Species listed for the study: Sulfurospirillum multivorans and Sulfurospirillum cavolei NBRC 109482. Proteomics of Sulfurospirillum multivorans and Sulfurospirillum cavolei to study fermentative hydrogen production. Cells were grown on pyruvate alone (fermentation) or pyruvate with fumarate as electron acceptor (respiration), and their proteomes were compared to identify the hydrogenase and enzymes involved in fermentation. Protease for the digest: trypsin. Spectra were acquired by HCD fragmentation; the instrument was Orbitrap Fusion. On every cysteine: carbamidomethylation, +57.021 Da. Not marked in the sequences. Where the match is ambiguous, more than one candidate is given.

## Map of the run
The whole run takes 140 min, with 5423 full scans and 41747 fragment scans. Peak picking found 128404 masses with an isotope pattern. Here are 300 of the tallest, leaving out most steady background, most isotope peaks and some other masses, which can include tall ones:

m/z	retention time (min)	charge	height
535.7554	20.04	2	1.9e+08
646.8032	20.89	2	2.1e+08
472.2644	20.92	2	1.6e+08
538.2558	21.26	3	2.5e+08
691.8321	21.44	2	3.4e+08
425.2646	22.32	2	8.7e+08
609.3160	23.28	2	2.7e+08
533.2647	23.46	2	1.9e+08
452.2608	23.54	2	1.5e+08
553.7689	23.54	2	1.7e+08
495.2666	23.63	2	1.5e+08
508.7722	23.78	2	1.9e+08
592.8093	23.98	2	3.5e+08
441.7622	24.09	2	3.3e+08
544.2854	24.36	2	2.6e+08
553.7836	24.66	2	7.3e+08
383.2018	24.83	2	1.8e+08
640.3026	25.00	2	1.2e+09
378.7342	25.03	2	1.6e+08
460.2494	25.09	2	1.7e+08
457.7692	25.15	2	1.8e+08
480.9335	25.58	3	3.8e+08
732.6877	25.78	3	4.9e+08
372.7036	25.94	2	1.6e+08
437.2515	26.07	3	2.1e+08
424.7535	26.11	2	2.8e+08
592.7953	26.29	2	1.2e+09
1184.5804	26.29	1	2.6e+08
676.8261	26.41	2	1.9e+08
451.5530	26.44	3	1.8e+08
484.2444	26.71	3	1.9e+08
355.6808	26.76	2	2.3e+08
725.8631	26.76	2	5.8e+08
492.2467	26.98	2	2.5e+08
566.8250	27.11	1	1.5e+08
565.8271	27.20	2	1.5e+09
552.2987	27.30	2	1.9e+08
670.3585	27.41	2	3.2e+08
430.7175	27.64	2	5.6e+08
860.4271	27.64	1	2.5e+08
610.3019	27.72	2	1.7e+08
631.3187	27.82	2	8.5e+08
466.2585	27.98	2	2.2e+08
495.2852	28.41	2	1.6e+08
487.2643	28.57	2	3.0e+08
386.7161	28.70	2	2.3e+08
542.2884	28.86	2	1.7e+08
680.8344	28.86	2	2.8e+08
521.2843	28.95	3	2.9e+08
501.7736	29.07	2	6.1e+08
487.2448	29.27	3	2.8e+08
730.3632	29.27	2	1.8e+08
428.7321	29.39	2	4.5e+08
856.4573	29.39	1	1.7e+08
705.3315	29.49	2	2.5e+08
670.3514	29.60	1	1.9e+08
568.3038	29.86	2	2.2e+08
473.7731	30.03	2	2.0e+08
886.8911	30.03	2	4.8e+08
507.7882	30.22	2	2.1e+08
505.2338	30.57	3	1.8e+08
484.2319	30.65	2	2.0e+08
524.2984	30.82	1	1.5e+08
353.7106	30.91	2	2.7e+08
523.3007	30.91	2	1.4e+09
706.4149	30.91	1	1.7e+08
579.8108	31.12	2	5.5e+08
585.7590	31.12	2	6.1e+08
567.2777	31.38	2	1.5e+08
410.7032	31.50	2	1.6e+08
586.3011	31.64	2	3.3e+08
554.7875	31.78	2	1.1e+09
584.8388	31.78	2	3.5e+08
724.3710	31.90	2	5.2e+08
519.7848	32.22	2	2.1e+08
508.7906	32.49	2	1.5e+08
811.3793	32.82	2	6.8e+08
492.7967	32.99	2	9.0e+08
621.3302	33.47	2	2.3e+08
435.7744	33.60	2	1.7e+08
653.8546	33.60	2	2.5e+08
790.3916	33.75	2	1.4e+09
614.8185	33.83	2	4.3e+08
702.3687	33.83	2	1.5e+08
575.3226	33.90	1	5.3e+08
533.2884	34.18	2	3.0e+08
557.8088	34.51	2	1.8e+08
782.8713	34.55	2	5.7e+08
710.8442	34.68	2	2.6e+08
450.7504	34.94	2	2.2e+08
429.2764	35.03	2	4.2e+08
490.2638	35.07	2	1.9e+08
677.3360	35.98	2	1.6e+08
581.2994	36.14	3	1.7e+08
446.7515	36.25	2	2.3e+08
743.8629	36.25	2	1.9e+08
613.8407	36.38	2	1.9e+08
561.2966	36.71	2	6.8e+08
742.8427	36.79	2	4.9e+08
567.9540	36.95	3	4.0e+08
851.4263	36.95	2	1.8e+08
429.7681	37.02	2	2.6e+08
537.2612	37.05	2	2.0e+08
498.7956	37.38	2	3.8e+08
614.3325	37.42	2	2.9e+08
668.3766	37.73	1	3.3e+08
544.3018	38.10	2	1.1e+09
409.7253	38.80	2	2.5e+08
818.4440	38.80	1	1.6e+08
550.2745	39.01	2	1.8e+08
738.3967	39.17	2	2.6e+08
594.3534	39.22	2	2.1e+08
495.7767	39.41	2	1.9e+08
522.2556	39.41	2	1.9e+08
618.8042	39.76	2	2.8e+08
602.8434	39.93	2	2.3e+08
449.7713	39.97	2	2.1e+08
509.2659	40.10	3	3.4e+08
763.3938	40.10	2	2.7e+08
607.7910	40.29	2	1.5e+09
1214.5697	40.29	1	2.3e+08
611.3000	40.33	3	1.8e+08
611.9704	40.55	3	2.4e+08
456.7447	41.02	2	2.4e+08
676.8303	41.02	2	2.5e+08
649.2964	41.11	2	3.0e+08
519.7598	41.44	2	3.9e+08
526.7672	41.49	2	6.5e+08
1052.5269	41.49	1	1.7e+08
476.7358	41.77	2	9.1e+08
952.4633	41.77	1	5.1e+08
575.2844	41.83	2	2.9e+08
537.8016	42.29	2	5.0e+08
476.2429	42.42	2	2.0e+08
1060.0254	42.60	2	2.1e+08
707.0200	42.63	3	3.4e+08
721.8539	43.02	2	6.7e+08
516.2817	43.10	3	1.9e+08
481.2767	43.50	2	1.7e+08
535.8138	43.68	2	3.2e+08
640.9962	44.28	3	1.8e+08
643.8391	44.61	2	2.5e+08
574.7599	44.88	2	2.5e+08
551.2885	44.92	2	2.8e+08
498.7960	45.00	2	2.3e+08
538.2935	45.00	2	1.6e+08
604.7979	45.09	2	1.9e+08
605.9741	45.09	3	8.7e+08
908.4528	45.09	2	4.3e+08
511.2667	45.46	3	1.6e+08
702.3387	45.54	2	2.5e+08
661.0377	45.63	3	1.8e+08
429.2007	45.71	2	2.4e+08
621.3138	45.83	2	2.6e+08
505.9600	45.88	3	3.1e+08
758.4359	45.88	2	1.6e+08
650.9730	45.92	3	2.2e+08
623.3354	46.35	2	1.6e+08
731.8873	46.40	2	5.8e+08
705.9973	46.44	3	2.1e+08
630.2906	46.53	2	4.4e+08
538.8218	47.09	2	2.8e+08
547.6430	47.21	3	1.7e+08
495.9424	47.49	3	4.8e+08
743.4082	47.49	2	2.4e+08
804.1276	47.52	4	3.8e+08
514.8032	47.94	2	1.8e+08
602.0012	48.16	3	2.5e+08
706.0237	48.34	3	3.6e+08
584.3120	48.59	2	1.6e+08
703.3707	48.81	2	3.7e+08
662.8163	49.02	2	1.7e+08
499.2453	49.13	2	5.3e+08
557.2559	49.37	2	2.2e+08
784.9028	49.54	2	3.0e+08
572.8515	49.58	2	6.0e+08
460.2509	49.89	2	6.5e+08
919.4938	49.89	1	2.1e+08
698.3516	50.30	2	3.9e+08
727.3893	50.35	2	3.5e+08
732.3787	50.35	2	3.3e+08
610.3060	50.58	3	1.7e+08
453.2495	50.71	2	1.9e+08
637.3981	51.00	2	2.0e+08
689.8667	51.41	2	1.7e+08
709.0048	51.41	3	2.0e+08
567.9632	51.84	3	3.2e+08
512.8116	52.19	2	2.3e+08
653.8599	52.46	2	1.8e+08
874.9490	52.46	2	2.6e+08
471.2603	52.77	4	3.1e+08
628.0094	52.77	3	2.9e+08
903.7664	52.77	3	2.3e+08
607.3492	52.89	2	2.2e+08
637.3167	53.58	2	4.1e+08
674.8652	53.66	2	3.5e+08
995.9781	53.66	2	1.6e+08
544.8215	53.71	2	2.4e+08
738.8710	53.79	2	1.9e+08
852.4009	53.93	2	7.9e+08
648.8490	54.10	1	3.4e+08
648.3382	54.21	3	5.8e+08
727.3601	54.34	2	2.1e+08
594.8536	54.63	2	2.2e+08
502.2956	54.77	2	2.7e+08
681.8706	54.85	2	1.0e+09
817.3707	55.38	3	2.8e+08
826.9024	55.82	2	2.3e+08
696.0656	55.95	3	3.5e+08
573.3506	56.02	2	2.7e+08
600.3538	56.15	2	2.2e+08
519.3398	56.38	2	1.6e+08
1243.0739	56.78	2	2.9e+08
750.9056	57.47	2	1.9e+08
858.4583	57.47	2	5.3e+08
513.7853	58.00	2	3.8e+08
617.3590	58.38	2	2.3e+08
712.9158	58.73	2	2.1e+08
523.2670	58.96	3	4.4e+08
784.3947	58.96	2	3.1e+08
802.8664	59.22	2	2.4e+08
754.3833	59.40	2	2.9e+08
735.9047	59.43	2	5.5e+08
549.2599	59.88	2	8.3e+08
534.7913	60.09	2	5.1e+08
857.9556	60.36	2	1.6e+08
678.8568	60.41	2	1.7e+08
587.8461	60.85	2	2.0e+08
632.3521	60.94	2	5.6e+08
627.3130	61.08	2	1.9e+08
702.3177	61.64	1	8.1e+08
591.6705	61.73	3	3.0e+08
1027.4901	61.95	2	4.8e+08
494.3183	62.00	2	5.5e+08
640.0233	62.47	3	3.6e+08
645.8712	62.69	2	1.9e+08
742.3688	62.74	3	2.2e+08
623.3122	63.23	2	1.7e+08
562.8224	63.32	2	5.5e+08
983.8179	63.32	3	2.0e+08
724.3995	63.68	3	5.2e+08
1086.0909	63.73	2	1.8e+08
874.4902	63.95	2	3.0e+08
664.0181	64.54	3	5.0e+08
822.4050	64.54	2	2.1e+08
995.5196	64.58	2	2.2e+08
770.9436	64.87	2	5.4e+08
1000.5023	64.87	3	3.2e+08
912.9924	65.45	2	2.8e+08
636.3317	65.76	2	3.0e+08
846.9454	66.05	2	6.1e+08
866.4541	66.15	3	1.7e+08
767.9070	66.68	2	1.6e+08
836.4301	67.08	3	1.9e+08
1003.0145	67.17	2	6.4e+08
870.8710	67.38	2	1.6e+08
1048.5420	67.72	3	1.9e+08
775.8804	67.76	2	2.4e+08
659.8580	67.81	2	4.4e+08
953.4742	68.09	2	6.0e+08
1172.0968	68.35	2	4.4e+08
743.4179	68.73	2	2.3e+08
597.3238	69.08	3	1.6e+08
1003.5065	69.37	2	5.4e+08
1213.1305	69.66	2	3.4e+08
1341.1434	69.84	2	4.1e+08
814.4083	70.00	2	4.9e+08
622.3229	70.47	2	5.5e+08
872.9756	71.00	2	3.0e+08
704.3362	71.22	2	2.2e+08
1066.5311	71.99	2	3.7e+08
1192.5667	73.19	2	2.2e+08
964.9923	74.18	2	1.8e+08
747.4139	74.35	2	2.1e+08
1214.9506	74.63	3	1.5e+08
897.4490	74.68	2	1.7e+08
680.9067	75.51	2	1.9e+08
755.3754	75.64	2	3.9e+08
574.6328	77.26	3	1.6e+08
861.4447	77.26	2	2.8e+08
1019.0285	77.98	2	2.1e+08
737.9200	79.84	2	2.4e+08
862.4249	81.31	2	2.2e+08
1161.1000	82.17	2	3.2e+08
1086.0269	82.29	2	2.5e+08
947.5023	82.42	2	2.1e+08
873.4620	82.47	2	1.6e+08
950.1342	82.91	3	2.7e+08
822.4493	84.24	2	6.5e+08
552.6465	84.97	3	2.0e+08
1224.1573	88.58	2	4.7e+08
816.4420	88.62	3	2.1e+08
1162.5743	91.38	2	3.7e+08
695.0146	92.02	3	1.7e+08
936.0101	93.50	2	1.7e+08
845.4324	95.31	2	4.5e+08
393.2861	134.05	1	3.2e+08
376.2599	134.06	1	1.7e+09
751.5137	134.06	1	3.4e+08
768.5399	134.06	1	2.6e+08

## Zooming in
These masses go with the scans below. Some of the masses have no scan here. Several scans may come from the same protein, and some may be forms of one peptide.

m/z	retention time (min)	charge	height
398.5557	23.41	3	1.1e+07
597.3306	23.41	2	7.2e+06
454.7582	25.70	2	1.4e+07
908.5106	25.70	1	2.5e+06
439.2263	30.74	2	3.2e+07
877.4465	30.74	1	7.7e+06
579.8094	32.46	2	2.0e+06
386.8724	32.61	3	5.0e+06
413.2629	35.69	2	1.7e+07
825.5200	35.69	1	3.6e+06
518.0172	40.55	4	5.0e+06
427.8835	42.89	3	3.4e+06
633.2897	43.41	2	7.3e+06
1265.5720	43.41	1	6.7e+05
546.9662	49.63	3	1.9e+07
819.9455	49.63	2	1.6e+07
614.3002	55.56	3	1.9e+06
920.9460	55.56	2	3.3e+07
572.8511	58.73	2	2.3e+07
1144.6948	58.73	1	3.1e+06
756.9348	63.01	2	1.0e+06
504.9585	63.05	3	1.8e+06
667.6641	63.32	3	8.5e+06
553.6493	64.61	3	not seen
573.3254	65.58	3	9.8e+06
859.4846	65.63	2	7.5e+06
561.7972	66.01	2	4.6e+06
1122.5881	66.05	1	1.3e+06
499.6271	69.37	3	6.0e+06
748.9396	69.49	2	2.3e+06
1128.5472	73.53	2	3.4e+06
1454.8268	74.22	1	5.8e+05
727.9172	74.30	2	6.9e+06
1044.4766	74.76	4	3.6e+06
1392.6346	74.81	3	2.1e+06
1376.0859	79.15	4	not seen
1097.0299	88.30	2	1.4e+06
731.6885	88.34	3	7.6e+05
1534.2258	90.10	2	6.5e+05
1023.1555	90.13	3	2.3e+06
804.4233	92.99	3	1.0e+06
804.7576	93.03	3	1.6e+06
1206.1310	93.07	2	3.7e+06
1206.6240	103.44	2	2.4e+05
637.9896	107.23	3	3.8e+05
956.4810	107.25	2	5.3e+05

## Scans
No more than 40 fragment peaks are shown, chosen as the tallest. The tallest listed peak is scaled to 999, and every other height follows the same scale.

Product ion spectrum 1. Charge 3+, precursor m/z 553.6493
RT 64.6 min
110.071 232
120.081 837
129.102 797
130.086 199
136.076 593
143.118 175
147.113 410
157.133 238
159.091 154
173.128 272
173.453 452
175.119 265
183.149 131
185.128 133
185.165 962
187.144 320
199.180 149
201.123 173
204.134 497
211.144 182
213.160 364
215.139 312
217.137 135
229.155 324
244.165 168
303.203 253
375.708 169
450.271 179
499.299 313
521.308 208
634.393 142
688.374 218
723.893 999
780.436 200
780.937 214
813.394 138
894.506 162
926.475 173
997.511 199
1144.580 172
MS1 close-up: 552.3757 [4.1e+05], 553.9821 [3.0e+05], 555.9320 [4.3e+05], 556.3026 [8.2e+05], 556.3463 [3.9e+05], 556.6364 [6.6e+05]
Putative IDs:
1) VIAPRDELMIAFVGK, 0.99
Assigned peaks: y13 2+ (723.89), a2 (185.17), Imm-F (120.08), y1-H2O (129.10), y2 (204.13), y1 (147.11), b2 (213.16), y3 (303.20), internal IA-CO (157.13), y12 2+ (688.37), y14 2+ isotope (780.94), y5 (521.31), y14 2+ (780.44), y1-NH3 (130.09), y4 (450.27), b8 (894.51), y6 (634.39), internal IA (185.13)

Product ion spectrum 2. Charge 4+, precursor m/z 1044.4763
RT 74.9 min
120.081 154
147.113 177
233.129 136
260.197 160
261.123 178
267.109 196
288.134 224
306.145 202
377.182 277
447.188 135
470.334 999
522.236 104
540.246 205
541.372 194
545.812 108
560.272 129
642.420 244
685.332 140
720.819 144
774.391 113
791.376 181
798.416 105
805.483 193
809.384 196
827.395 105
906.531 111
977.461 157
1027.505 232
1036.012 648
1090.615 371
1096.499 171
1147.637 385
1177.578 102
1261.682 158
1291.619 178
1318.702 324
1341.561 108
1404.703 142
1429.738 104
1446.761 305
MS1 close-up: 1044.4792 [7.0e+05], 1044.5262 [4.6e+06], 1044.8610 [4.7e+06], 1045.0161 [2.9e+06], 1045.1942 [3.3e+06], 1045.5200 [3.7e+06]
Putative IDs:
1) ADPYINVDPGTMSPLEHGEVFVTDDGAETDLDLGHYER, 0.60
2) none of these, 0.40
Assigned peaks: y30 3+ (1096.50), Imm-F (120.08), b4 (447.19), b5 (560.27), y6 (774.39)
Looks chimeric with: ASFAYSTVSDDQSVLLGAGNGPSTYTAPLIK [z=3] - y1 (147.11), y2 (260.20), b3 (306.15), b4 (377.18), y4 (470.33), b5 (540.25), y5 (541.37), y6 (642.42), y7 (805.48), b8 (827.40), y8 (906.53), y10 (1090.62), y11 (1147.64), y12 (1261.68), y13 (1318.70), y15 (1446.76)

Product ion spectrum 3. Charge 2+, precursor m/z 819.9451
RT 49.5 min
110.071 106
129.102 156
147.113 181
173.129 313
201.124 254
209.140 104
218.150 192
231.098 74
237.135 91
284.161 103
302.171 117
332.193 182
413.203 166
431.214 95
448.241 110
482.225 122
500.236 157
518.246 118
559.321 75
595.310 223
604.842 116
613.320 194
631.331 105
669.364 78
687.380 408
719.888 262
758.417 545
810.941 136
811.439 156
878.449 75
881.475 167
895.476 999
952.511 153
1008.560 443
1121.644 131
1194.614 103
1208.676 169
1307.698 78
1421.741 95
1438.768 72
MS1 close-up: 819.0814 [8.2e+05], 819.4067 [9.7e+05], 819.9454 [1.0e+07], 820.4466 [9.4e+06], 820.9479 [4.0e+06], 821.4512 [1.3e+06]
Putative IDs:
1) SLTESLIHAGANLNAK, 0.99
Assigned peaks: y9 (895.48), y8 (758.42), y10 (1008.56), y7 (687.38), a2 (173.13), y14 2+ (719.89), b2 (201.12), b6-H2O (613.32), y2 (218.15), y3 (332.19), y1 (147.11), y12 (1208.68), b8 (881.48), b4-H2O (413.20), b5-H2O (500.24), parent-NH3 2+ (811.44), y1-H2O (129.10), b9 (952.51), parent-H2O 2+ (810.94), y11 (1121.64), b5 (518.25), b3 (302.17), y12 2+ (604.84), y9 2+ (448.24), Imm-H (110.07), b6 (631.33), b12 (1194.61), b3-H2O (284.16), b4 (431.21), b14 (1421.74), b13 (1307.70), y13 2+ (669.36), y9-NH3 (878.45), y5 (559.32), internal TE (231.10), y14 (1438.77)

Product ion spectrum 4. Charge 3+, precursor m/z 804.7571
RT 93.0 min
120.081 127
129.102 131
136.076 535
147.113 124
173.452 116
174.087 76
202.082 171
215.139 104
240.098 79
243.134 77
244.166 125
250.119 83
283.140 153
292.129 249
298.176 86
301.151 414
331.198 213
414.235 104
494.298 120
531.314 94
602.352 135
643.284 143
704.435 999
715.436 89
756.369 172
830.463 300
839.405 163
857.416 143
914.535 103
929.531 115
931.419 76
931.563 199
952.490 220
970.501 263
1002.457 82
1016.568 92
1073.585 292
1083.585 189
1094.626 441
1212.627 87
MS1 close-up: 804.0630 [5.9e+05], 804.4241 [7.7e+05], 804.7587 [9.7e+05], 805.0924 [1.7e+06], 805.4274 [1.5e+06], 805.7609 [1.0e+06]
Putative IDs:
1) NSVIECLDATTIYQVPLSFLK isolated at M+1, 0.99
Assigned peaks: y6 (704.44), Imm-Y (136.08), y9 (1094.63), b3 (301.15), internal YQ (292.13), y8 (931.56), b2 (202.08), b3-H2O (283.14), y1-H2O (129.10), Imm-F (120.08), y1 (147.11), y4 (494.30), internal TI (215.14), b4 (414.24), y8-NH3 (914.54), internal PLS (298.18), b9 (1002.46), internal IE (243.13), a2 (174.09), b8 (931.42)

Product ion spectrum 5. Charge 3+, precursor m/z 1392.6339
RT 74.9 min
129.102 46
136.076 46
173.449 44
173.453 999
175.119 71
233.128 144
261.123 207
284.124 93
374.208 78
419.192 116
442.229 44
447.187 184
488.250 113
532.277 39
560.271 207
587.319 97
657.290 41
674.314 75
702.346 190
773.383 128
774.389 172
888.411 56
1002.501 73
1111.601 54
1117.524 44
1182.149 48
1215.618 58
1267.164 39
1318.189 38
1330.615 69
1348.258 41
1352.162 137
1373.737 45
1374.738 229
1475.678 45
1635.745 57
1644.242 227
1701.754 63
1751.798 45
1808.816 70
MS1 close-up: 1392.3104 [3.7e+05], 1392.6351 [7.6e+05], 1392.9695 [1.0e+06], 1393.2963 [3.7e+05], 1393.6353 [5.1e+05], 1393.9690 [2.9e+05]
Putative IDs:
1) ADPYINVDPGTMSPLEHGEVFVTDDGAETDLDLGHYER isolated at M+1, 0.90
Assigned peaks: y30 2+ (1644.24), b5 (560.27), internal PYINVD (702.35), b4 (447.19), y6 (774.39), b7 (773.38), a4 (419.19), internal PYIN (488.25), internal PYINV (587.32), b3 (284.12), internal PYI (374.21), b6 (674.31), y8 (1002.50), y1 (175.12), y31 2+ (1701.75), b8 (888.41), Imm-Y (136.08), y13 (1475.68), internal INVD (442.23), y9 (1117.52), b6-NH3 (657.29), a5 (532.28)

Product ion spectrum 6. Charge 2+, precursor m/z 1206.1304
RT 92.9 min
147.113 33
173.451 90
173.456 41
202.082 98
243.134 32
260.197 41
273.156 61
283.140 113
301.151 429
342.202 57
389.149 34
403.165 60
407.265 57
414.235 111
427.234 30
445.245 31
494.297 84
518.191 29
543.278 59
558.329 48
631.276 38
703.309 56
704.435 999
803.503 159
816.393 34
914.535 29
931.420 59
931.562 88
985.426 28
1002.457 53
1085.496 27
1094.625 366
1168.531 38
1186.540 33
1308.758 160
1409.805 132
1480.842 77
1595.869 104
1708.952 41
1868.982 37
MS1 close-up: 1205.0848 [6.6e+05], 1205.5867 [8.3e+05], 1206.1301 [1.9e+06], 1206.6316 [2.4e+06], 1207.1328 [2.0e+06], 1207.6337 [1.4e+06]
Putative IDs:
1) NSVIECLDATTIYQVPLSFLK, 0.99
Assigned peaks: y6 (704.44), b3 (301.15), y9 (1094.63), y11 (1308.76), y7 (803.50), y12 (1409.81), b3-H2O (283.14), b4 (414.24), y14 (1595.87), b2 (202.08), y8 (931.56), y4 (494.30), y13 (1480.84), a3 (273.16), internal IEC (403.17), b8 (931.42), b5 (543.28), y3 (407.27), internal VIE (342.20), b6 (703.31), b9 (1002.46), internal PLSFL (558.33), y2 (260.20), y15 (1708.95), y16 (1868.98), internal CLD (389.15), b7 (816.39), b11-H2O (1186.54), y1 (147.11), internal IE (243.13), internal PLSF (445.25), y8-NH3 (914.54), internal ECLD (518.19), b9-NH3 (985.43), b10-H2O (1085.50)

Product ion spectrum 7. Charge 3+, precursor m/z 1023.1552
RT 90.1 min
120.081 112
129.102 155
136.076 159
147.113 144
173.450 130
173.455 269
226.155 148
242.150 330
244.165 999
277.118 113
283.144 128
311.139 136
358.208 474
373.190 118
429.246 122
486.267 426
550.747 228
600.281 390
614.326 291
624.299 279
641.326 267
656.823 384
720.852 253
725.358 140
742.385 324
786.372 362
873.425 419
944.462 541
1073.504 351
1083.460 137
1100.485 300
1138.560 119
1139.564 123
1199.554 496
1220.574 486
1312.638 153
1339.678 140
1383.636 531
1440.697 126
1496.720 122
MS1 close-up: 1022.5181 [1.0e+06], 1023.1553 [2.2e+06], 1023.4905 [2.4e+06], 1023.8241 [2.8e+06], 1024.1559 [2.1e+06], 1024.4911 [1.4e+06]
Putative IDs:
1) QEGINVSDQEVLQMIYFEAMQQGANPK, 0.99
Assigned peaks: y2 (244.17), y9 (944.46), y12 (1383.64), b11 (1199.55), y11 (1220.57), y3 (358.21), y5 (486.27), y8 (873.43), y10 (1073.50), internal LQ (242.15), y7 (742.39), b10 (1100.49), y6 (614.33), b6-NH3 (624.30), b6 (641.33), Imm-Y (136.08), y1-H2O (129.10), b12 (1312.64), y2-H2O (226.16), y1 (147.11), y7-NH3 (725.36), b10-NH3 (1083.46), internal YF (311.14), internal YF-CO (283.14), b13 (1440.70), y4 (429.25), y13 (1496.72), internal LQM (373.19), internal FE (277.12), Imm-F (120.08)

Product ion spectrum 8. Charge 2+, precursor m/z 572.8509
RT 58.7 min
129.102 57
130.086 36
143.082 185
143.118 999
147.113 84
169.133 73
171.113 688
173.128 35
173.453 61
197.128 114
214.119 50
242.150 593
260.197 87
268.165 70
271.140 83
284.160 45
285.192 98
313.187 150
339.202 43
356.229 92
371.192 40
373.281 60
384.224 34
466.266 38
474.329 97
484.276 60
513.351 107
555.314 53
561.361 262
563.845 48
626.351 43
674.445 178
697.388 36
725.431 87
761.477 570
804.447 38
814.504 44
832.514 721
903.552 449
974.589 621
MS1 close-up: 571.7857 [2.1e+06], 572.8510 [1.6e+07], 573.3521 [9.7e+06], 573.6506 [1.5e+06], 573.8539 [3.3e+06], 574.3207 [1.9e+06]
Putative IDs:
1) GIAAASISTLLK, 0.99
Assigned peaks: a2 (143.12), y8 (832.51), b2 (171.11), y10 (974.59), b3 (242.15), y7 (761.48), y9 (903.55), y5 (561.36), internal AA (143.08), y6 (674.45), b4 (313.19), a4 (285.19), y4 (474.33), a5 (356.23), y2 (260.20), y1 (147.11), y3 (373.28), y1-H2O (129.10), internal AAA (214.12), parent-H2O 2+ (563.85), y8-H2O (814.50), y1-NH3 (130.09), b5 (384.22)

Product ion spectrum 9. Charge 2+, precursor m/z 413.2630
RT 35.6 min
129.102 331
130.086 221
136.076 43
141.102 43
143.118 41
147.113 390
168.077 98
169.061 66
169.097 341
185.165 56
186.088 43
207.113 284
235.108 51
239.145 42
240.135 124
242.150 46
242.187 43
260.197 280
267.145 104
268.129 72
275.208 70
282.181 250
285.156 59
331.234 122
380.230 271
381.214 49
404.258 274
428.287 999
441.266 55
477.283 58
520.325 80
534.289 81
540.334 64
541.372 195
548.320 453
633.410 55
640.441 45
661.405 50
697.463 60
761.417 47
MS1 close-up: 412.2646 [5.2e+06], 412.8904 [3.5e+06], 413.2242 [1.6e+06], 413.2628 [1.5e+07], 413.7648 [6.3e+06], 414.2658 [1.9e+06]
Putative IDs:
1) QGVLPAIK, 0.99
Assigned peaks: y4 (428.29), b6-H2O (548.32), y1 (147.11), internal PA (169.10), y1-H2O (129.10), y2 (260.20), parent-H2O 2+ (404.26), b4-H2O (380.23), internal LPA (282.18), y1-NH3 (130.09), y5 (541.37), y3 (331.23), b3-H2O (267.15), b2-H2O (168.08), b3-NH3 (268.13), b2-NH3 (169.06), y7 (697.46), b3 (285.16), b5-H2O (477.28), b7-H2O (661.41), b4-NH3 (381.21), y6 (640.44), b2 (186.09), internal PA-CO (141.10), y2-H2O (242.19)

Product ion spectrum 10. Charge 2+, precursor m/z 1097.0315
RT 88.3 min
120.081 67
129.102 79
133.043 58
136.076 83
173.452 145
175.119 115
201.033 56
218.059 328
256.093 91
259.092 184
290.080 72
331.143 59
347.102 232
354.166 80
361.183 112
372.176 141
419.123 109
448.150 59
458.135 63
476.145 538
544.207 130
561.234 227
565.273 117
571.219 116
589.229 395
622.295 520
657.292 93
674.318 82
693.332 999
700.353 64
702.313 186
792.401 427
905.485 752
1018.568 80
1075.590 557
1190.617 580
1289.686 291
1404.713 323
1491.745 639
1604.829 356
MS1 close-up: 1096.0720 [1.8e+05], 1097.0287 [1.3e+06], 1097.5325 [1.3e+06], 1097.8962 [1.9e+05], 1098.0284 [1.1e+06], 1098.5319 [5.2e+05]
Putative IDs:
1) GCEEILSDVDGILVAGGFGER, 0.99
Assigned peaks: y7 (693.33), y9 (905.49), y15 (1491.75), y12 (1190.62), y11 (1075.59), b4 (476.15), y6 (622.30), y8 (792.40), b5 (589.23), y16 (1604.83), b2 (218.06), y14 (1404.71), y13 (1289.69), b3 (347.10), a5 (561.23), b6 (702.31), internal EE (259.09), internal EEI (372.18), y5 (565.27), b5-H2O (571.22), y1 (175.12), y3 (361.18), internal CEE (419.12), a6 (674.32), y10 (1018.57), internal EEI-H2O (354.17), internal CE (290.08), Imm-F (120.08), b4-H2O (458.14), a4 (448.15), Imm-C(cam) (133.04)

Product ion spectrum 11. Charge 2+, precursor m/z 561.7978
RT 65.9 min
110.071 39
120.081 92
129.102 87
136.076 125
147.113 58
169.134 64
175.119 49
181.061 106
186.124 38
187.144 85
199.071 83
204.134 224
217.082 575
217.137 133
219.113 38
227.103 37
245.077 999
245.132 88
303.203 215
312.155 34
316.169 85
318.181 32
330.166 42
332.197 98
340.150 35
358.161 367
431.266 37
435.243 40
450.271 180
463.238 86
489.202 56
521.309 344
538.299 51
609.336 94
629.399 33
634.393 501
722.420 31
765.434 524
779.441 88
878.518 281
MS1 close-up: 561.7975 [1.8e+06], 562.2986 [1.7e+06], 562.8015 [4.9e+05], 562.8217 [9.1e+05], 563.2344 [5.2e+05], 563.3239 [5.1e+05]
Against scan 1, this peptide measures about 536.35 Da lighter. Recurring here: that scan's y1, y2, y3, y4, y5 and y6. Moved by the same mass: that scan's b8 to 358.16 (b3 here).
Putative IDs:
1) DELMIAFVGK, 0.99
Assigned peaks: b2 (245.08), a2 (217.08), y7 (765.43), y6 (634.39), b3 (358.16), y5 (521.31), y8 (878.52), y2 (204.13), y3 (303.20), y4 (450.27), internal LM-CO (217.14), internal IAF (332.20), Imm-F (120.08), internal LM (245.13), y1-H2O (129.10), internal MIAF (463.24), internal MIA (316.17), y1 (147.11), b4 (489.20), a3 (330.17), internal AF (219.11), y2-H2O (186.12), internal IAFV (431.27), b3-H2O (340.15), internal AFV (318.18)

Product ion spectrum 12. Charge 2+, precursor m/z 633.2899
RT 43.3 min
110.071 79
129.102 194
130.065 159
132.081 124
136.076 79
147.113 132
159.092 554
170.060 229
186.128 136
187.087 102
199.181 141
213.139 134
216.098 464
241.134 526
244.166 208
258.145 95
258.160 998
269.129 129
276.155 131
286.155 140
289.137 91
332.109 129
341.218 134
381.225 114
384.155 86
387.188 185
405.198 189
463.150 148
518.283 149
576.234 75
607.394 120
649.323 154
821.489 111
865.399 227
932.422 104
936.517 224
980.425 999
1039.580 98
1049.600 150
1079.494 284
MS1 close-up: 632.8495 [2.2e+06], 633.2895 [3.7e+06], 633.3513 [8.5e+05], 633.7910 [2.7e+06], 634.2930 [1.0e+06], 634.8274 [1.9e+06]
Putative IDs:
1) WVDSEMIEEK, 0.99
Assigned peaks: y8 (980.43), a2 (258.16), Imm-W (159.09), y9 (1079.49), y7 (865.40), y1-H2O (129.10), y3 (405.20), y3-H2O (387.19), y5 (649.32), y4 (518.28), internal DSEM (463.15), b2 (286.16), y1 (147.11), y2 (276.16), internal DSE (332.11), y2-H2O (258.15)
Looks chimeric with: TNLDDVILHPK [z=2] - b2 (216.10), y2 (244.17), y3 (381.23), y5 (607.39), y7 (821.49), y8 (936.52), y9 (1049.60)

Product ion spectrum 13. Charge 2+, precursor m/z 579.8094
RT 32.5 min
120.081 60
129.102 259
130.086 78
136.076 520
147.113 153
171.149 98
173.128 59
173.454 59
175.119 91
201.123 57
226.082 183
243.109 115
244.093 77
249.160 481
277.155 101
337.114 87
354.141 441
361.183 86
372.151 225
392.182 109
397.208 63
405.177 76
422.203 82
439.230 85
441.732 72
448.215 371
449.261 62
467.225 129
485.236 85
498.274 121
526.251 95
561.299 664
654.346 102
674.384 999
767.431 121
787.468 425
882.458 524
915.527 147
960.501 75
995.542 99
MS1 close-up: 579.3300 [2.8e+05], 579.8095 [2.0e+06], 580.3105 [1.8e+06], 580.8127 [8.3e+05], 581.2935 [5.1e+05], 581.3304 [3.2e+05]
Putative IDs:
1) YLDLKESYK, 0.90
Assigned peaks: y7 (882.46), Imm-Y (136.08), a2 (249.16), y1-H2O (129.10), y1 (147.11), y6 (767.43), y8 2+ (498.27), b3 (392.18), y5 (654.35), b2 (277.16), y8 (995.54), y4 (526.25), y1-NH3 (130.09), y7 2+ (441.73), y3 (397.21)
Looks chimeric with: ENQIIISGER [z=2] - y1 (175.12), b2 (244.09), y3 (361.18), b3 (372.15), y4 (448.22), b4 (485.24), y5 (561.30), y6 (674.38), y7 (787.47), y8 (915.53)

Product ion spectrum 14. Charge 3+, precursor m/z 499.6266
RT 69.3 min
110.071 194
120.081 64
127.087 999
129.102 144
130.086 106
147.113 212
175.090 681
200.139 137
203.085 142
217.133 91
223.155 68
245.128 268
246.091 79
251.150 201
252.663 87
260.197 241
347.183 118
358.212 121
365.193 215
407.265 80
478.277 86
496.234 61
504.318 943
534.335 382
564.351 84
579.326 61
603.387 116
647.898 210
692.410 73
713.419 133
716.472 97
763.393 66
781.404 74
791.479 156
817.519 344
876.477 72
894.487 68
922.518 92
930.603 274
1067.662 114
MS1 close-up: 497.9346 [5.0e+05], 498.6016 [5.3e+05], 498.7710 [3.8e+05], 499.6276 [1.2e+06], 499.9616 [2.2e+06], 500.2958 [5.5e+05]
Putative IDs:
1) AMNIHLTLVPFIK, 0.99
Assigned peaks: y4 (504.32), a2 (175.09), y9 2+ (534.34), y7 (817.52), y8 (930.60), internal PF (245.13), y2 (260.20), internal NIH (365.19), y1 (147.11), y11 2+ (647.90), internal IH (251.15), Imm-H (110.07), y1-H2O (129.10), b2 (203.09), y12 2+ (713.42), internal PFI (358.21), y5 (603.39), y9 (1067.66), y1-NH3 (130.09), y6 (716.47), internal PF-CO (217.13), y4 2+ (252.66), internal NIHL (478.28), y3 (407.27), internal MN (246.09), b7 (781.40), b8-H2O (876.48), internal IH-CO (223.16), b8 (894.49), b7-H2O (763.39), Imm-F (120.08), internal MNIH (496.23)

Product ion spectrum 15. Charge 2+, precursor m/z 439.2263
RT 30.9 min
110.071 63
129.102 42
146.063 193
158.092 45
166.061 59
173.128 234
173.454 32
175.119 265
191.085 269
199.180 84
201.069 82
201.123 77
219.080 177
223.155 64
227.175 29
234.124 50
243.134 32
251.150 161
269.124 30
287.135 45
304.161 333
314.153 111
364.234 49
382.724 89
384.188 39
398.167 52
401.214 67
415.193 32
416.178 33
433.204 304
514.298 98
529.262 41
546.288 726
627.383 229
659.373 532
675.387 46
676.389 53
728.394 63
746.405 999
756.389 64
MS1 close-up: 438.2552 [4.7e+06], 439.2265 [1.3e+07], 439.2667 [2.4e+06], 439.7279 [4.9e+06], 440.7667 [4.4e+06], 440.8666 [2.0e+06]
Putative IDs:
1) MSIIEER, 0.99
Assigned peaks: y6 (746.41), y4 (546.29), y5 (659.37), y2 (304.16), y3 (433.20), a2 (191.09), y1 (175.12), internal SI-CO (173.13), b2 (219.08), b3-H2O (314.15), internal II-CO (199.18), b2-H2O (201.07), internal SI (201.12), y6-H2O (728.39), y2-NH3 (287.14), y1-NH3 (158.09), y4-NH3 (529.26), y3-NH3 (416.18), y3-H2O (415.19), internal IE (243.13), internal II (227.18)

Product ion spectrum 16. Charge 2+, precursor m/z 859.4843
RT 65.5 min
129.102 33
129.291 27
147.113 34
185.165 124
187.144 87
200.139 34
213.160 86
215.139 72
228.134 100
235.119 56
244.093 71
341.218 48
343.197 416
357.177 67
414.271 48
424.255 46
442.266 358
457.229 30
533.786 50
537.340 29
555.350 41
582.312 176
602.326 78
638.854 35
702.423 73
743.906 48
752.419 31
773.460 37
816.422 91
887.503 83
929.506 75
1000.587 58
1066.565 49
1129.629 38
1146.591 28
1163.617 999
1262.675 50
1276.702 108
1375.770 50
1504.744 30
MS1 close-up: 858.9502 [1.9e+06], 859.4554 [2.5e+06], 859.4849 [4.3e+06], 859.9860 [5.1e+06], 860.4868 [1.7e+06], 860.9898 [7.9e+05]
Putative IDs:
1) TIQVIPHIVDEIANR, 0.99
Assigned peaks: y10 (1163.62), b3 (343.20), b4 (442.27), y10 2+ (582.31), y11 (1276.70), internal QV (228.13), y7 (816.42), a2 (187.14), y5 (602.33), y8 (929.51), b2 (215.14), internal PH (235.12), y9 2+ (533.79), y12 (1375.77), y9 (1066.57), y13-NH3 2+ (743.91), internal IQV (341.22), a4 (414.27), b4-H2O (424.26), b5 (555.35), y11 2+ (638.85), internal QV-CO (200.14), y13 2+ (752.42), b5-H2O (537.34), y10-NH3 (1146.59)
Looks chimeric with: IVEDMEINAPIMTIK [z=2] - y1 (147.11), b2 (213.16), b4 (457.23), y6 (702.42), y7 (773.46), y8 (887.50), y9 (1000.59), y10 (1129.63), y13 (1504.74)

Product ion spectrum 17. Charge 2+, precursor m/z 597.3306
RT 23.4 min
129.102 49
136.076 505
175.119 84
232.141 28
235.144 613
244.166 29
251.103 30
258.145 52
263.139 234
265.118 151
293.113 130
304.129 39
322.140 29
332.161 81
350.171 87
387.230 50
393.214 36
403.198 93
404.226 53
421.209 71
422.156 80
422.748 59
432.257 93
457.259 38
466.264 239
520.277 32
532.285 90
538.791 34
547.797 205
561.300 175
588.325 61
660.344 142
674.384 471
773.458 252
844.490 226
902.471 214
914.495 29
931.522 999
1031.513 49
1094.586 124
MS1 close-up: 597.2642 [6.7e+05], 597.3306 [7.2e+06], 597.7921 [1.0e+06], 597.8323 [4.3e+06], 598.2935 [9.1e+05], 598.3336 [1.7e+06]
Putative IDs:
1) VYSAVIEKER, 0.99
Assigned peaks: y8 (931.52), a2 (235.14), Imm-Y (136.08), y5 (674.38), y6 (773.46), y8 2+ (466.26), b2 (263.14), y7 (844.49), y9 2+ (547.80), y4 (561.30), y9 (1094.59), y3 (432.26), b4-H2O (403.20), b3 (350.17), y1 (175.12), b3-H2O (332.16), b4 (421.21), parent-H2O 2+ (588.33), y7 2+ (422.75), internal EK (258.15), y6 2+ (387.23), internal YSA-H2O (304.13), y8-H2O 2+ (457.26), a4 (393.21), y9-H2O 2+ (538.79), b5 (520.28), internal YS (251.10), internal YSA (322.14), y8-NH3 (914.50)
Looks chimeric with: YEELQQTAGR [z=2] - y2 (232.14), b2 (293.11), y4 (404.23), b3 (422.16), y5 (532.29), y6 (660.34), y8 (902.47), y9 (1031.51)

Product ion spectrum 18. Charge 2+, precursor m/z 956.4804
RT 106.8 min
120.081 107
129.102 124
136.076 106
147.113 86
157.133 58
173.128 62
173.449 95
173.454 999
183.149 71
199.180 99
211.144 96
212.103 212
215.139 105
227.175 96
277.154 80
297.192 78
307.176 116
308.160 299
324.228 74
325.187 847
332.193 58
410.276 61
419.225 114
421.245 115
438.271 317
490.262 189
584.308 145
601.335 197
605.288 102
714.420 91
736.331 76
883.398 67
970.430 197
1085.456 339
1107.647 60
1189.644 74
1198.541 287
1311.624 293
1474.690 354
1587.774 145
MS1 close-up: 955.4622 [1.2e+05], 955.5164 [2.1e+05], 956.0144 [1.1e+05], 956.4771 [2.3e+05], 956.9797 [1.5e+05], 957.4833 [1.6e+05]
Putative IDs:
1) NPIIYLIDSFMDASGQK, 0.99
Assigned peaks: b3 (325.19), y13 (1474.69), y10 (1085.46), b4 (438.27), b3-NH3 (308.16), y12 (1311.62), y11 (1198.54), b2 (212.10), y9 (970.43), b5 (601.34), y5 (490.26), y14 (1587.77), b5-NH3 (584.31), y1-H2O (129.10), b3-H2O (307.18), b4-NH3 (421.25), y4 (419.23), Imm-F (120.08), Imm-Y (136.08), y6 (605.29), internal II-CO (199.18), internal II (227.18), internal PI (211.14), b6 (714.42), y1 (147.11), internal IY (277.15), a3 (297.19), y7 (736.33), internal PII (324.23), internal PI-CO (183.15), y8 (883.40), a4 (410.28), y3 (332.19)

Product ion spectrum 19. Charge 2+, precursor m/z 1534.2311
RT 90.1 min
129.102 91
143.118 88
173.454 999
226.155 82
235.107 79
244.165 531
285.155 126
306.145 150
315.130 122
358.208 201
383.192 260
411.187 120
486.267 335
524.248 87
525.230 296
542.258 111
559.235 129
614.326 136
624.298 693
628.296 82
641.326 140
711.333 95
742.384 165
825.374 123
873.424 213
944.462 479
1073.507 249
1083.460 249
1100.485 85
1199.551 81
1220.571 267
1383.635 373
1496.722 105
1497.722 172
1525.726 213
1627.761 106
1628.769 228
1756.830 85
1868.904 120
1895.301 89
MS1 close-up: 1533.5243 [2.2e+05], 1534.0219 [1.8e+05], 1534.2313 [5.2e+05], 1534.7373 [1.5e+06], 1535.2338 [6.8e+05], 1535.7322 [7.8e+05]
The same neutral mass as scan 7, at another charge and at about the same time. The peaks in common include scan 7's y6, y7, y8, y9, y10, y11, y12 and y13.
Putative IDs:
1) QEGINVSDQEVLQMIYFEAMQQGANPK, 0.99
Assigned peaks: b6-NH3 (624.30), y2 (244.17), y9 (944.46), y12 (1383.64), y5 (486.27), b5-NH3 (525.23), y11 (1220.57), b10-NH3 (1083.46), y10 (1073.51), y8 (873.42), parent-NH3 2+ (1525.73), y3 (358.21), y13 isotope (1497.72), y7 (742.38), b6 (641.33), y6 (614.33), internal GIN (285.16), b8-H2O (825.37), b3 (315.13), y16 (1868.90), b4-NH3 (411.19), b5 (542.26), y14 (1627.76), y13 (1496.72), b7-NH3 (711.33), y1-H2O (129.10), b5-H2O (524.25), b10 (1100.49), y2-H2O (226.16), b11 (1199.55)

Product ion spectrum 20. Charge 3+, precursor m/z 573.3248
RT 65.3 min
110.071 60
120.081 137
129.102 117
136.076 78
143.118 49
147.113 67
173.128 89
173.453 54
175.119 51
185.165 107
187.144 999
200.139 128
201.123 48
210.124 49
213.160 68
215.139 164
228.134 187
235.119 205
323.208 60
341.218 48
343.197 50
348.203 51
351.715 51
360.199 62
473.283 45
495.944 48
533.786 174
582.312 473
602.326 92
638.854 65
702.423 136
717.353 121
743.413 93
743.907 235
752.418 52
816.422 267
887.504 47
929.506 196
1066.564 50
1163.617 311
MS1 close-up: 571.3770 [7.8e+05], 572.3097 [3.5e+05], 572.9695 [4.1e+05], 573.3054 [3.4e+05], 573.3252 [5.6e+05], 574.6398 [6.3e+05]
The same neutral mass as scan 16, in a different charge state and at about the same time. Recurring here: scan 16's y7, y8, y9, y9 2+, y10, y10 2+, y11 2+ and y13 2+.
Putative IDs:
1) TIQVIPHIVDEIANR, 0.99
Assigned peaks: a2 (187.14), y10 2+ (582.31), y10 (1163.62), y7 (816.42), y13-NH3 2+ (743.91), internal PH (235.12), y8 (929.51), internal QV (228.13), y9 2+ (533.79), b2 (215.14), internal QV-CO (200.14), y6 (717.35), internal VI-CO (185.17), y13-H2O 2+ (743.41), y5 (602.33), internal VI (213.16), y11 2+ (638.85), y3 (360.20), Imm-H (110.07), y13 2+ (752.42), internal IPH (348.20), y1 (175.12), b3 (343.20), y9 (1066.56), internal IQV (341.22), y4 (473.28)

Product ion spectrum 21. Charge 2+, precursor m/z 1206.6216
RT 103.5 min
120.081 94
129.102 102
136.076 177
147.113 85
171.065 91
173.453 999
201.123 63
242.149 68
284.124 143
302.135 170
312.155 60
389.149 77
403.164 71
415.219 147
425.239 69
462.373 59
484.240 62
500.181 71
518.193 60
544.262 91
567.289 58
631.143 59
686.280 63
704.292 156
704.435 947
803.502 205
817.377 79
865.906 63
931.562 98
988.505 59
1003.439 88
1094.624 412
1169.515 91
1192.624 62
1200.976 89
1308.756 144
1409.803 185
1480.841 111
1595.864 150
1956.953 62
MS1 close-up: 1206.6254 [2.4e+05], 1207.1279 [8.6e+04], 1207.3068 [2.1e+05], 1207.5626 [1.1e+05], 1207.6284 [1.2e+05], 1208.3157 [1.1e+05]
Against scan 6, this peptide measures about 0.98 Da heavier. Recurring here: scan 6's y6, y7, y8, y9, y11, y12, y13 and y14. Shifted by that mass: that scan's b3 to 302.14, b4 to 415.22, b5 to 544.26, b6 to 704.29, b7 to 817.38.
Putative IDs:
1) N(deam)SVIECLDATTIYQVPLSFLK, 0.98
Assigned peaks: y6 (704.44), y9 (1094.62), y7 (803.50), y12 (1409.80), Imm-Y (136.08), b3 (302.14), b6 (704.29), y14 (1595.86), b4 (415.22), y11 (1308.76), b3-H2O (284.12), y13 (1480.84), y1-H2O (129.10), y8 (931.56), Imm-F (120.08), b5 (544.26), b9 (1003.44), y1 (147.11), b7 (817.38), internal CLD (389.15), internal IEC (403.16), internal LS (201.12), b6-H2O (686.28), internal ECLD (518.19)

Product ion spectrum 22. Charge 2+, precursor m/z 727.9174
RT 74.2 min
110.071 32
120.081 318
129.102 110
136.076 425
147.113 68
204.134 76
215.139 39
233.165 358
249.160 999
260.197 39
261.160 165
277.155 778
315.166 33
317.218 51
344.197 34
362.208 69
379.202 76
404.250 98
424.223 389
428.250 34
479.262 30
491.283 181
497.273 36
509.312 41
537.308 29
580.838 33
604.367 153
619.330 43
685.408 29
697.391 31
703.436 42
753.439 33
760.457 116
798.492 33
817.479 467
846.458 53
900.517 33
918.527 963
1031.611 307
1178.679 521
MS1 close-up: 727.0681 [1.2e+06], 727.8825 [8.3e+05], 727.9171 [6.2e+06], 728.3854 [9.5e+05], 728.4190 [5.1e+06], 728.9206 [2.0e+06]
Putative IDs:
1) YIFITGGVLSSLGK, 0.99
Assigned peaks: a2 (249.16), y10 (918.53), b2 (277.16), y12 (1178.68), y9 (817.48), Imm-Y (136.08), b3 (424.22), internal IF-CO (233.17), Imm-F (120.08), y11 (1031.61), y5 (491.28), internal IF (261.16), y6 (604.37), y8 (760.46), y1-H2O (129.10), y4 (404.25), y2 (204.13), internal FIT (362.21), y1 (147.11), y3 (317.22), y7 (703.44), a4 (509.31), internal IT (215.14), internal FIT-H2O (344.20), internal TGGV (315.17), y10-H2O (900.52), y12-H2O 2+ (580.84), b4 (537.31)
Looks chimeric with: KIALAMGLFSSNVNITEIEK [z=3] - y5 (619.33), b7 (685.41), b8 (798.49), y7 (846.46)

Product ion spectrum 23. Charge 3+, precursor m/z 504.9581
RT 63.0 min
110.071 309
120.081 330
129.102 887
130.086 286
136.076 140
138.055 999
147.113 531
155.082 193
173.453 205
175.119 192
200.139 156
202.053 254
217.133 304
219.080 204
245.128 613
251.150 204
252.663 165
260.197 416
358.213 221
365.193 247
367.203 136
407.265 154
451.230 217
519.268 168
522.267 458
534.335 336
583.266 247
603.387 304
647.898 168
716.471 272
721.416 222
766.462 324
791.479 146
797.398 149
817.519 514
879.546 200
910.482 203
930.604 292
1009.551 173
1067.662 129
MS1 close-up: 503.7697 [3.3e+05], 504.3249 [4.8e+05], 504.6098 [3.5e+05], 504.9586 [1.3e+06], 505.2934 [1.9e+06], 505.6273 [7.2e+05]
Compared with scan 14, the neutral mass is about 15.99 Da heavier. Recurring here: that scan's y4 2+, y5, y6, y7, y8, y9, y9 2+ and y11 2+. Shifted by that mass, divided by the ion's charge: scan 14's b2 to 219.08, b7 to 797.40, b8 to 910.48, y12 2+ to 721.42.
Putative IDs:
1) AM(ox)NIHLTLVPFIK, 0.99
Assigned peaks: y1-H2O (129.10), internal PF (245.13), y1 (147.11), y7 (817.52), y2 (260.20), y9 2+ (534.34), Imm-F (120.08), Imm-H (110.07), y5 (603.39), internal PF-CO (217.13), y8 (930.60), y1-NH3 (130.09), y6 (716.47), internal NIH (365.19), b5 (583.27), y12 2+ (721.42), internal PFI (358.21), b2 (219.08), internal IH (251.15), b8 (910.48), b2-CH4SO (155.08), b9 (1009.55), b5-CH4SO (519.27), y11 2+ (647.90), y4 2+ (252.66), y3 (407.27), b7 (797.40), y9 (1067.66)

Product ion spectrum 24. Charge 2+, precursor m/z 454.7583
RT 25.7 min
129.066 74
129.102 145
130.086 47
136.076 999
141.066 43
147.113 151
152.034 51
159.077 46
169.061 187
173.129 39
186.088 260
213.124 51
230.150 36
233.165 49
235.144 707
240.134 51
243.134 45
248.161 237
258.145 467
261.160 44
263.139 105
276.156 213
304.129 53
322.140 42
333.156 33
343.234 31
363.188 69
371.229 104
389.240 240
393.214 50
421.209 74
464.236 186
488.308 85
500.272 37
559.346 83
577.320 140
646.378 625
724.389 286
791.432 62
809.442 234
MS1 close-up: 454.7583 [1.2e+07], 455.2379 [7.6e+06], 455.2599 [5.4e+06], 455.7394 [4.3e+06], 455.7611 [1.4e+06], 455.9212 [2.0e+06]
Compared with scan 17, this peptide measures about 285.14 Da lighter. The peaks in common include scan 17's b2 and b4. Shifted by that mass: scan 17's y3 to 147.11 (y1 here), y4 to 276.16 (y2 here), y5 to 389.24 (y3 here), y6 to 488.31 (y4 here), y7 to 559.35 (y5 here).
Putative IDs:
1) VYSAVIEK, 0.99
Assigned peaks: Imm-Y (136.08), a2 (235.14), y6 (646.38), y2-H2O (258.15), y3 (389.24), y7 (809.44), y2 (276.16), y1 (147.11), y1-H2O (129.10), b2 (263.14), y3-H2O (371.23), y4 (488.31), y5 (559.35), b4 (421.21), y7-H2O (791.43), internal YSA-H2O (304.13), a4 (393.21), y1-NH3 (130.09), internal SA (159.08), internal IE (243.13), internal SA-H2O (141.07), internal YSA (322.14)

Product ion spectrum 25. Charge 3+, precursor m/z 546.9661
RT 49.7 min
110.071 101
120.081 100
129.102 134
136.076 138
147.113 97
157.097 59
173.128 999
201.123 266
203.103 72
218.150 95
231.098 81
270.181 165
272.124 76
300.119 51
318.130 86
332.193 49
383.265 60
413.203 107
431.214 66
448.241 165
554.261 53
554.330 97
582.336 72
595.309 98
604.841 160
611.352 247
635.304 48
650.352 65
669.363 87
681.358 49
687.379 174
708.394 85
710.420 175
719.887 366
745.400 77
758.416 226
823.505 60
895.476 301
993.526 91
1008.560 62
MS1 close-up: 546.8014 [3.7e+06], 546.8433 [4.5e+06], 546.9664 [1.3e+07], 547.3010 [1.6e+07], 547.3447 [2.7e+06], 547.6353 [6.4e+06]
The same neutral mass as scan 3, in a different charge state and at about the same time. Shared peaks include scan 3's y7, y8, y9, y9 2+, y10, y12 2+, y13 2+ and y14 2+.
Putative IDs:
1) SLTESLIHAGANLNAK, 0.99
Assigned peaks: a2 (173.13), y14 2+ (719.89), y9 (895.48), b2 (201.12), y8 (758.42), y7 (687.38), y9 2+ (448.24), y12 2+ (604.84), y1-H2O (129.10), b4-H2O (413.20), Imm-H (110.07), y1 (147.11), y2 (218.15), y13 2+ (669.36), internal TES (318.13), internal TE (231.10), internal TE-CO (203.10), b4 (431.21), y10 (1008.56), internal TES-H2O (300.12), y3 (332.19)

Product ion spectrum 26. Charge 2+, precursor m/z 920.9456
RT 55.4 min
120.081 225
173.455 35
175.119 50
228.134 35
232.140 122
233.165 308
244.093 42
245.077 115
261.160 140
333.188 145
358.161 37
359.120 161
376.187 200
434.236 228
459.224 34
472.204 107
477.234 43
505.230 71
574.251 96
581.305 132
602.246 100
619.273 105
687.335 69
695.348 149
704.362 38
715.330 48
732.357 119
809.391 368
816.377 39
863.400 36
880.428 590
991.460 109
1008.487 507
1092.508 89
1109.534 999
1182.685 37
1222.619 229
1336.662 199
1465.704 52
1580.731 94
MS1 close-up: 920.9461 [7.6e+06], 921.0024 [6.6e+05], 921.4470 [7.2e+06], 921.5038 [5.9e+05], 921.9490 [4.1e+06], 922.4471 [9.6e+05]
Putative IDs:
1) FLDENLTQANNFTTGR, 0.99
Assigned peaks: y10 (1109.53), y8 (880.43), y9 (1008.49), y7 (809.39), a2 (233.17), y11 (1222.62), y4 (434.24), Imm-F (120.08), b3 (376.19), y12 (1336.66), internal DEN (359.12), y6 (695.35), y3 (333.19), b2 (261.16), y5 (581.31), y2 (232.14), b6 (732.36), internal DE (245.08), y9-NH3 (991.46), internal LDEN (472.20), b5 (619.27), b5-NH3 (602.25), y14 (1580.73), y10-NH3 (1092.51), b4 (505.23), y13 (1465.70), y1 (175.12), b6-NH3 (715.33), a4 (477.23), internal EN (244.09), b7-NH3 (816.38), a6 (704.36), internal LDE (358.16), y8-NH3 (863.40), internal NL (228.13)

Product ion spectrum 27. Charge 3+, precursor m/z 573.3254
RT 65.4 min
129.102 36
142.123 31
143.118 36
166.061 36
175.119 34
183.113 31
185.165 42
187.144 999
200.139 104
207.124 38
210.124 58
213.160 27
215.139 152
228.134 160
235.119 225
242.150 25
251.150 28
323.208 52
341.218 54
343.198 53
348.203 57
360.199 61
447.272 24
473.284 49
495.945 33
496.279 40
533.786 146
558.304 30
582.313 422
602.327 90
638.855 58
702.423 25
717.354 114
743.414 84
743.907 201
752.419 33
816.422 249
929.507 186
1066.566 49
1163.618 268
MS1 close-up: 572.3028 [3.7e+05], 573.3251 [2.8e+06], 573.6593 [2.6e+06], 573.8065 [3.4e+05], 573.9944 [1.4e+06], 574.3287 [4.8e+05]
The same neutral mass as scan 16, in a different charge state and at about the same time. The peaks in common include that scan's y7, y8, y9, y9 2+, y10, y10 2+, y11 2+ and y13 2+.
Putative IDs:
1) TIQVIPHIVDEIANR, 0.99
Assigned peaks: a2 (187.14), y10 2+ (582.31), y10 (1163.62), y7 (816.42), internal PH (235.12), y13-NH3 2+ (743.91), y8 (929.51), internal QV (228.13), b2 (215.14), y9 2+ (533.79), y6 (717.35), internal QV-CO (200.14), y5 (602.33), y13-H2O 2+ (743.41), y3 (360.20), y11 2+ (638.86), internal IPH (348.20), internal IQV (341.22), b3 (343.20), y9 (1066.57), y4 (473.28), internal VI-CO (185.17), internal PH-CO (207.12), y1 (175.12), y13 2+ (752.42), internal HI (251.15), internal VI (213.16), internal IQ (242.15), internal VIPH (447.27)

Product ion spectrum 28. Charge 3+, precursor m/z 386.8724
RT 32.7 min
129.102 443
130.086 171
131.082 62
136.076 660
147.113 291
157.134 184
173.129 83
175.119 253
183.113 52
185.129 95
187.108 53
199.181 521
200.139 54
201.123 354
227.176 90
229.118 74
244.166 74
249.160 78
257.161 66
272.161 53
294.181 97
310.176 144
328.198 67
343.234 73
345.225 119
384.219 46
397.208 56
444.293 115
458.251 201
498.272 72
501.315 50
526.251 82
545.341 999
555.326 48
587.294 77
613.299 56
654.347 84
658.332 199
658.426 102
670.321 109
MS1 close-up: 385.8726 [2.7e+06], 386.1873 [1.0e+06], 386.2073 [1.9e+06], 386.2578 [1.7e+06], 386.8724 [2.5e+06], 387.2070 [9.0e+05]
The same neutral mass as scan 13, in a different charge state and at about the same time. Recurring here: scan 13's y1, y3, y4, y5 and y8 2+.
Putative IDs:
1) YLDLKESYK, 0.99
Assigned peaks: Imm-Y (136.08), y1-H2O (129.10), y1 (147.11), y1-NH3 (130.09), y2 (310.18), y5 (654.35), y4 (526.25), a2 (249.16), y8 2+ (498.27), y3 (397.21), y6 2+ (384.22)

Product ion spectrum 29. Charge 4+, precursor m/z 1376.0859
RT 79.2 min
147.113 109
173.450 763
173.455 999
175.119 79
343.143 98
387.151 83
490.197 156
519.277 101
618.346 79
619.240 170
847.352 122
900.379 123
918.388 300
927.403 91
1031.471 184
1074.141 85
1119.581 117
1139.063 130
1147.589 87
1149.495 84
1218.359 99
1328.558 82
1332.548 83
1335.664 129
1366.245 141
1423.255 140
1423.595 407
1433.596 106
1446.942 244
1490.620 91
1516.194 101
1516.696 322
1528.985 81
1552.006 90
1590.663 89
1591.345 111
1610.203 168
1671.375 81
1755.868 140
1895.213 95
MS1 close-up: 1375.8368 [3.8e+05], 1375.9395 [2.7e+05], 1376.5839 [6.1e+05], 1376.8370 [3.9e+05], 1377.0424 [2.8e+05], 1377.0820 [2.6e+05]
Putative IDs: no confident match

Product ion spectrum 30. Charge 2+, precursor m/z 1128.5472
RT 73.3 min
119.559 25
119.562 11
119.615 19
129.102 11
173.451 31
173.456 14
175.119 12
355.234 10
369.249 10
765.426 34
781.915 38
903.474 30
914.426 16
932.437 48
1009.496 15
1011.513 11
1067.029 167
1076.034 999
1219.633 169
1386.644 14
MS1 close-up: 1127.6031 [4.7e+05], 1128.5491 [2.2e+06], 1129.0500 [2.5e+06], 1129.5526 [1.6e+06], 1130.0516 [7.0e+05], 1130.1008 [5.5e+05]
Putative IDs: unassigned

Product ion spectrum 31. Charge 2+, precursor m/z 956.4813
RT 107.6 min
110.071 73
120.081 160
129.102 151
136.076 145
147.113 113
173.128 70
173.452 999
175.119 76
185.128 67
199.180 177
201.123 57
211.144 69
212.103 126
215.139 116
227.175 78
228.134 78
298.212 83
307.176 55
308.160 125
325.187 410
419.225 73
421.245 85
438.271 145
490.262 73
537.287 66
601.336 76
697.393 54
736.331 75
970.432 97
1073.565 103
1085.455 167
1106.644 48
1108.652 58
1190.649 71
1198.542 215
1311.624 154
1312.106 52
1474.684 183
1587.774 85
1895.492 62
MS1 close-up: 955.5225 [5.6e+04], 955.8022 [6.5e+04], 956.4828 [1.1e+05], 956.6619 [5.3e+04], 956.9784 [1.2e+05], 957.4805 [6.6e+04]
The same precursor as scan 18. Recurring here: that scan's y5, y7, y9, y10, y11, y12, y13 and y14.
Putative IDs:
1) NPIIYLIDSFMDASGQK, 0.99
Assigned peaks: b3 (325.19), y11 (1198.54), y13 (1474.68), internal II-CO (199.18), y10 (1085.46), Imm-F (120.08), y12 (1311.62), y1-H2O (129.10), b4 (438.27), Imm-Y (136.08), b2 (212.10), b3-NH3 (308.16), y1 (147.11), y9 (970.43), y14 (1587.77), b4-NH3 (421.25), internal II (227.18), b5 (601.34), y7 (736.33), y5 (490.26), y4 (419.23), internal PI (211.14), b3-H2O (307.18), b6-NH3 (697.39)

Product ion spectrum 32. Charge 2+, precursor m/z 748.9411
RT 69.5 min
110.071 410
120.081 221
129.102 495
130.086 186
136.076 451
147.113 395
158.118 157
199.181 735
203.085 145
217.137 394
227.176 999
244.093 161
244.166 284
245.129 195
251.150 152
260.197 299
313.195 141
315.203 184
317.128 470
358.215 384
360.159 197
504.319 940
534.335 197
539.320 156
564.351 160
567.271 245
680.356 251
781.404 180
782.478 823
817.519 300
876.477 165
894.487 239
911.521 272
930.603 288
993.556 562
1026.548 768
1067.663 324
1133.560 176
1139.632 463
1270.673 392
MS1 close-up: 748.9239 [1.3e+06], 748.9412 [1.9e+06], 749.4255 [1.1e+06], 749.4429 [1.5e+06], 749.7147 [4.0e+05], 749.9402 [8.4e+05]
Same neutral mass as scan 14, at another charge and at about the same time. The peaks in common include that scan's b8, y1, y2, y4, y7, y8, y9 and y9 2+.
Putative IDs:
1) AMNIHLTLVPFIK, 0.90
Assigned peaks: y4 (504.32), b9 (993.56), y1-H2O (129.10), b3 (317.13), Imm-H (110.07), y1 (147.11), y9 (1067.66), y7 (817.52), y2 (260.20), y8 (930.60), b6 (680.36), b5 (567.27), b8 (894.49), Imm-F (120.08), y9 2+ (534.34), internal PF (245.13), y1-NH3 (130.09), b7 (781.40), b8-H2O (876.48), internal IH (251.15), b2 (203.09)
Looks chimeric with: LLMLDEPSLGLAPK [z=2] - b2 (227.18), y2 (244.17), y3 (315.20), b3 (358.22), y8 (782.48), y9 (911.52), y10 (1026.55), y11 (1139.63), y12 (1270.67)

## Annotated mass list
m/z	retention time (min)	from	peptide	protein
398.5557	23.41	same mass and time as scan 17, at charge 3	VYSAVIEKER	pyrG
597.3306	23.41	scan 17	VYSAVIEKER	pyrG
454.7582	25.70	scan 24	VYSAVIEK	pyrG
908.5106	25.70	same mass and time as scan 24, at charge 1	VYSAVIEK	pyrG
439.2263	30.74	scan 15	MSIIEER	tig
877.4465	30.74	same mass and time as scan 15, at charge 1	MSIIEER	tig
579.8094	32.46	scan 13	YLDLKESYK	pyrG
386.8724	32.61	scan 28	YLDLKESYK	pyrG
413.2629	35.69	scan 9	QGVLPAIK	tig
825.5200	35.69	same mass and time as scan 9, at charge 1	QGVLPAIK	tig
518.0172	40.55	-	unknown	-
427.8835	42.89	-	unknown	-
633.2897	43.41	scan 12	WVDSEMIEEK	pyrG
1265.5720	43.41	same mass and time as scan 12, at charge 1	WVDSEMIEEK	pyrG
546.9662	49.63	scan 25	SLTESLIHAGANLNAK	pyrG
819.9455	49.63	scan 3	SLTESLIHAGANLNAK	pyrG
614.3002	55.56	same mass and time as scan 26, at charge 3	FLDENLTQANNFTTGR	pyrG
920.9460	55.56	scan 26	FLDENLTQANNFTTGR	pyrG
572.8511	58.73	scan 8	GIAAASISTLLK	pyrG
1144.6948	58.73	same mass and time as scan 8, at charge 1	GIAAASISTLLK	pyrG
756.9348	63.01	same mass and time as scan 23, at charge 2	AM(ox)NIHLTLVPFIK	pyrG
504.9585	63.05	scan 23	AM(ox)NIHLTLVPFIK	pyrG
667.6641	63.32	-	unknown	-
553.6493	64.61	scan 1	VIAPRDELMIAFVGK	pyrG
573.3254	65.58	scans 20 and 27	TIQVIPHIVDEIANR	pyrG
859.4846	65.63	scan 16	TIQVIPHIVDEIANR	pyrG
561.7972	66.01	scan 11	DELMIAFVGK	pyrG
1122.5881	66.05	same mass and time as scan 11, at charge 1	DELMIAFVGK	pyrG
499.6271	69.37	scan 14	AMNIHLTLVPFIK	pyrG
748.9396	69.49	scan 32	AMNIHLTLVPFIK	pyrG
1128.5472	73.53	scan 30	unknown	-
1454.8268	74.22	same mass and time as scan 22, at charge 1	YIFITGGVLSSLGK	pyrG
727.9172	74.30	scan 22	YIFITGGVLSSLGK	pyrG
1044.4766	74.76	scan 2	ADPYINVDPGTMSPLEHGEVFVTDDGAETDLDLGHYER (uncertain)	pyrG, if the peptide is right
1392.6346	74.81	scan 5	ADPYINVDPGTMSPLEHGEVFVTDDGAETDLDLGHYER isolated at M+1	pyrG
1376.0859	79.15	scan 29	unknown	-
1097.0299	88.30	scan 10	GCEEILSDVDGILVAGGFGER	pyrG
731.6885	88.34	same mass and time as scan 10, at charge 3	GCEEILSDVDGILVAGGFGER	pyrG
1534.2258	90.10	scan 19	QEGINVSDQEVLQMIYFEAMQQGANPK	tig
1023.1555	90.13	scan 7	QEGINVSDQEVLQMIYFEAMQQGANPK	tig
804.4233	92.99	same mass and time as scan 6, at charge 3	NSVIECLDATTIYQVPLSFLK	pyrG
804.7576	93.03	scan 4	NSVIECLDATTIYQVPLSFLK isolated at M+1	pyrG
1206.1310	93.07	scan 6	NSVIECLDATTIYQVPLSFLK	pyrG
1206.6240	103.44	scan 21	N(deam)SVIECLDATTIYQVPLSFLK	pyrG
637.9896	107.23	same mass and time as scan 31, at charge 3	NPIIYLIDSFMDASGQK	pyrG
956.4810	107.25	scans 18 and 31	NPIIYLIDSFMDASGQK	pyrG

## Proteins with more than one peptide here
- Scans 1, 3, 4, 5, 6, 8, 10, 11, 12, 13, 14, 16, 17, 18, 20, 21, 22, 23, 24, 25, 26, 27, 28, 31 and 32: 16 peptides of CTP synthase (pyrG, A0AA86E141). These scans cover residues 8-33, 44-107, 115-129, 172-184, 236-256, 286-325, 330-360 and 414-430 of its 546 residues. Scan 2 may belong here too.
- Scans 7, 9, 15 and 19: 3 peptides of Trigger factor (tig, A0AA86APX4). These scans cover residues 373-399 and 408-422 of its 432 residues.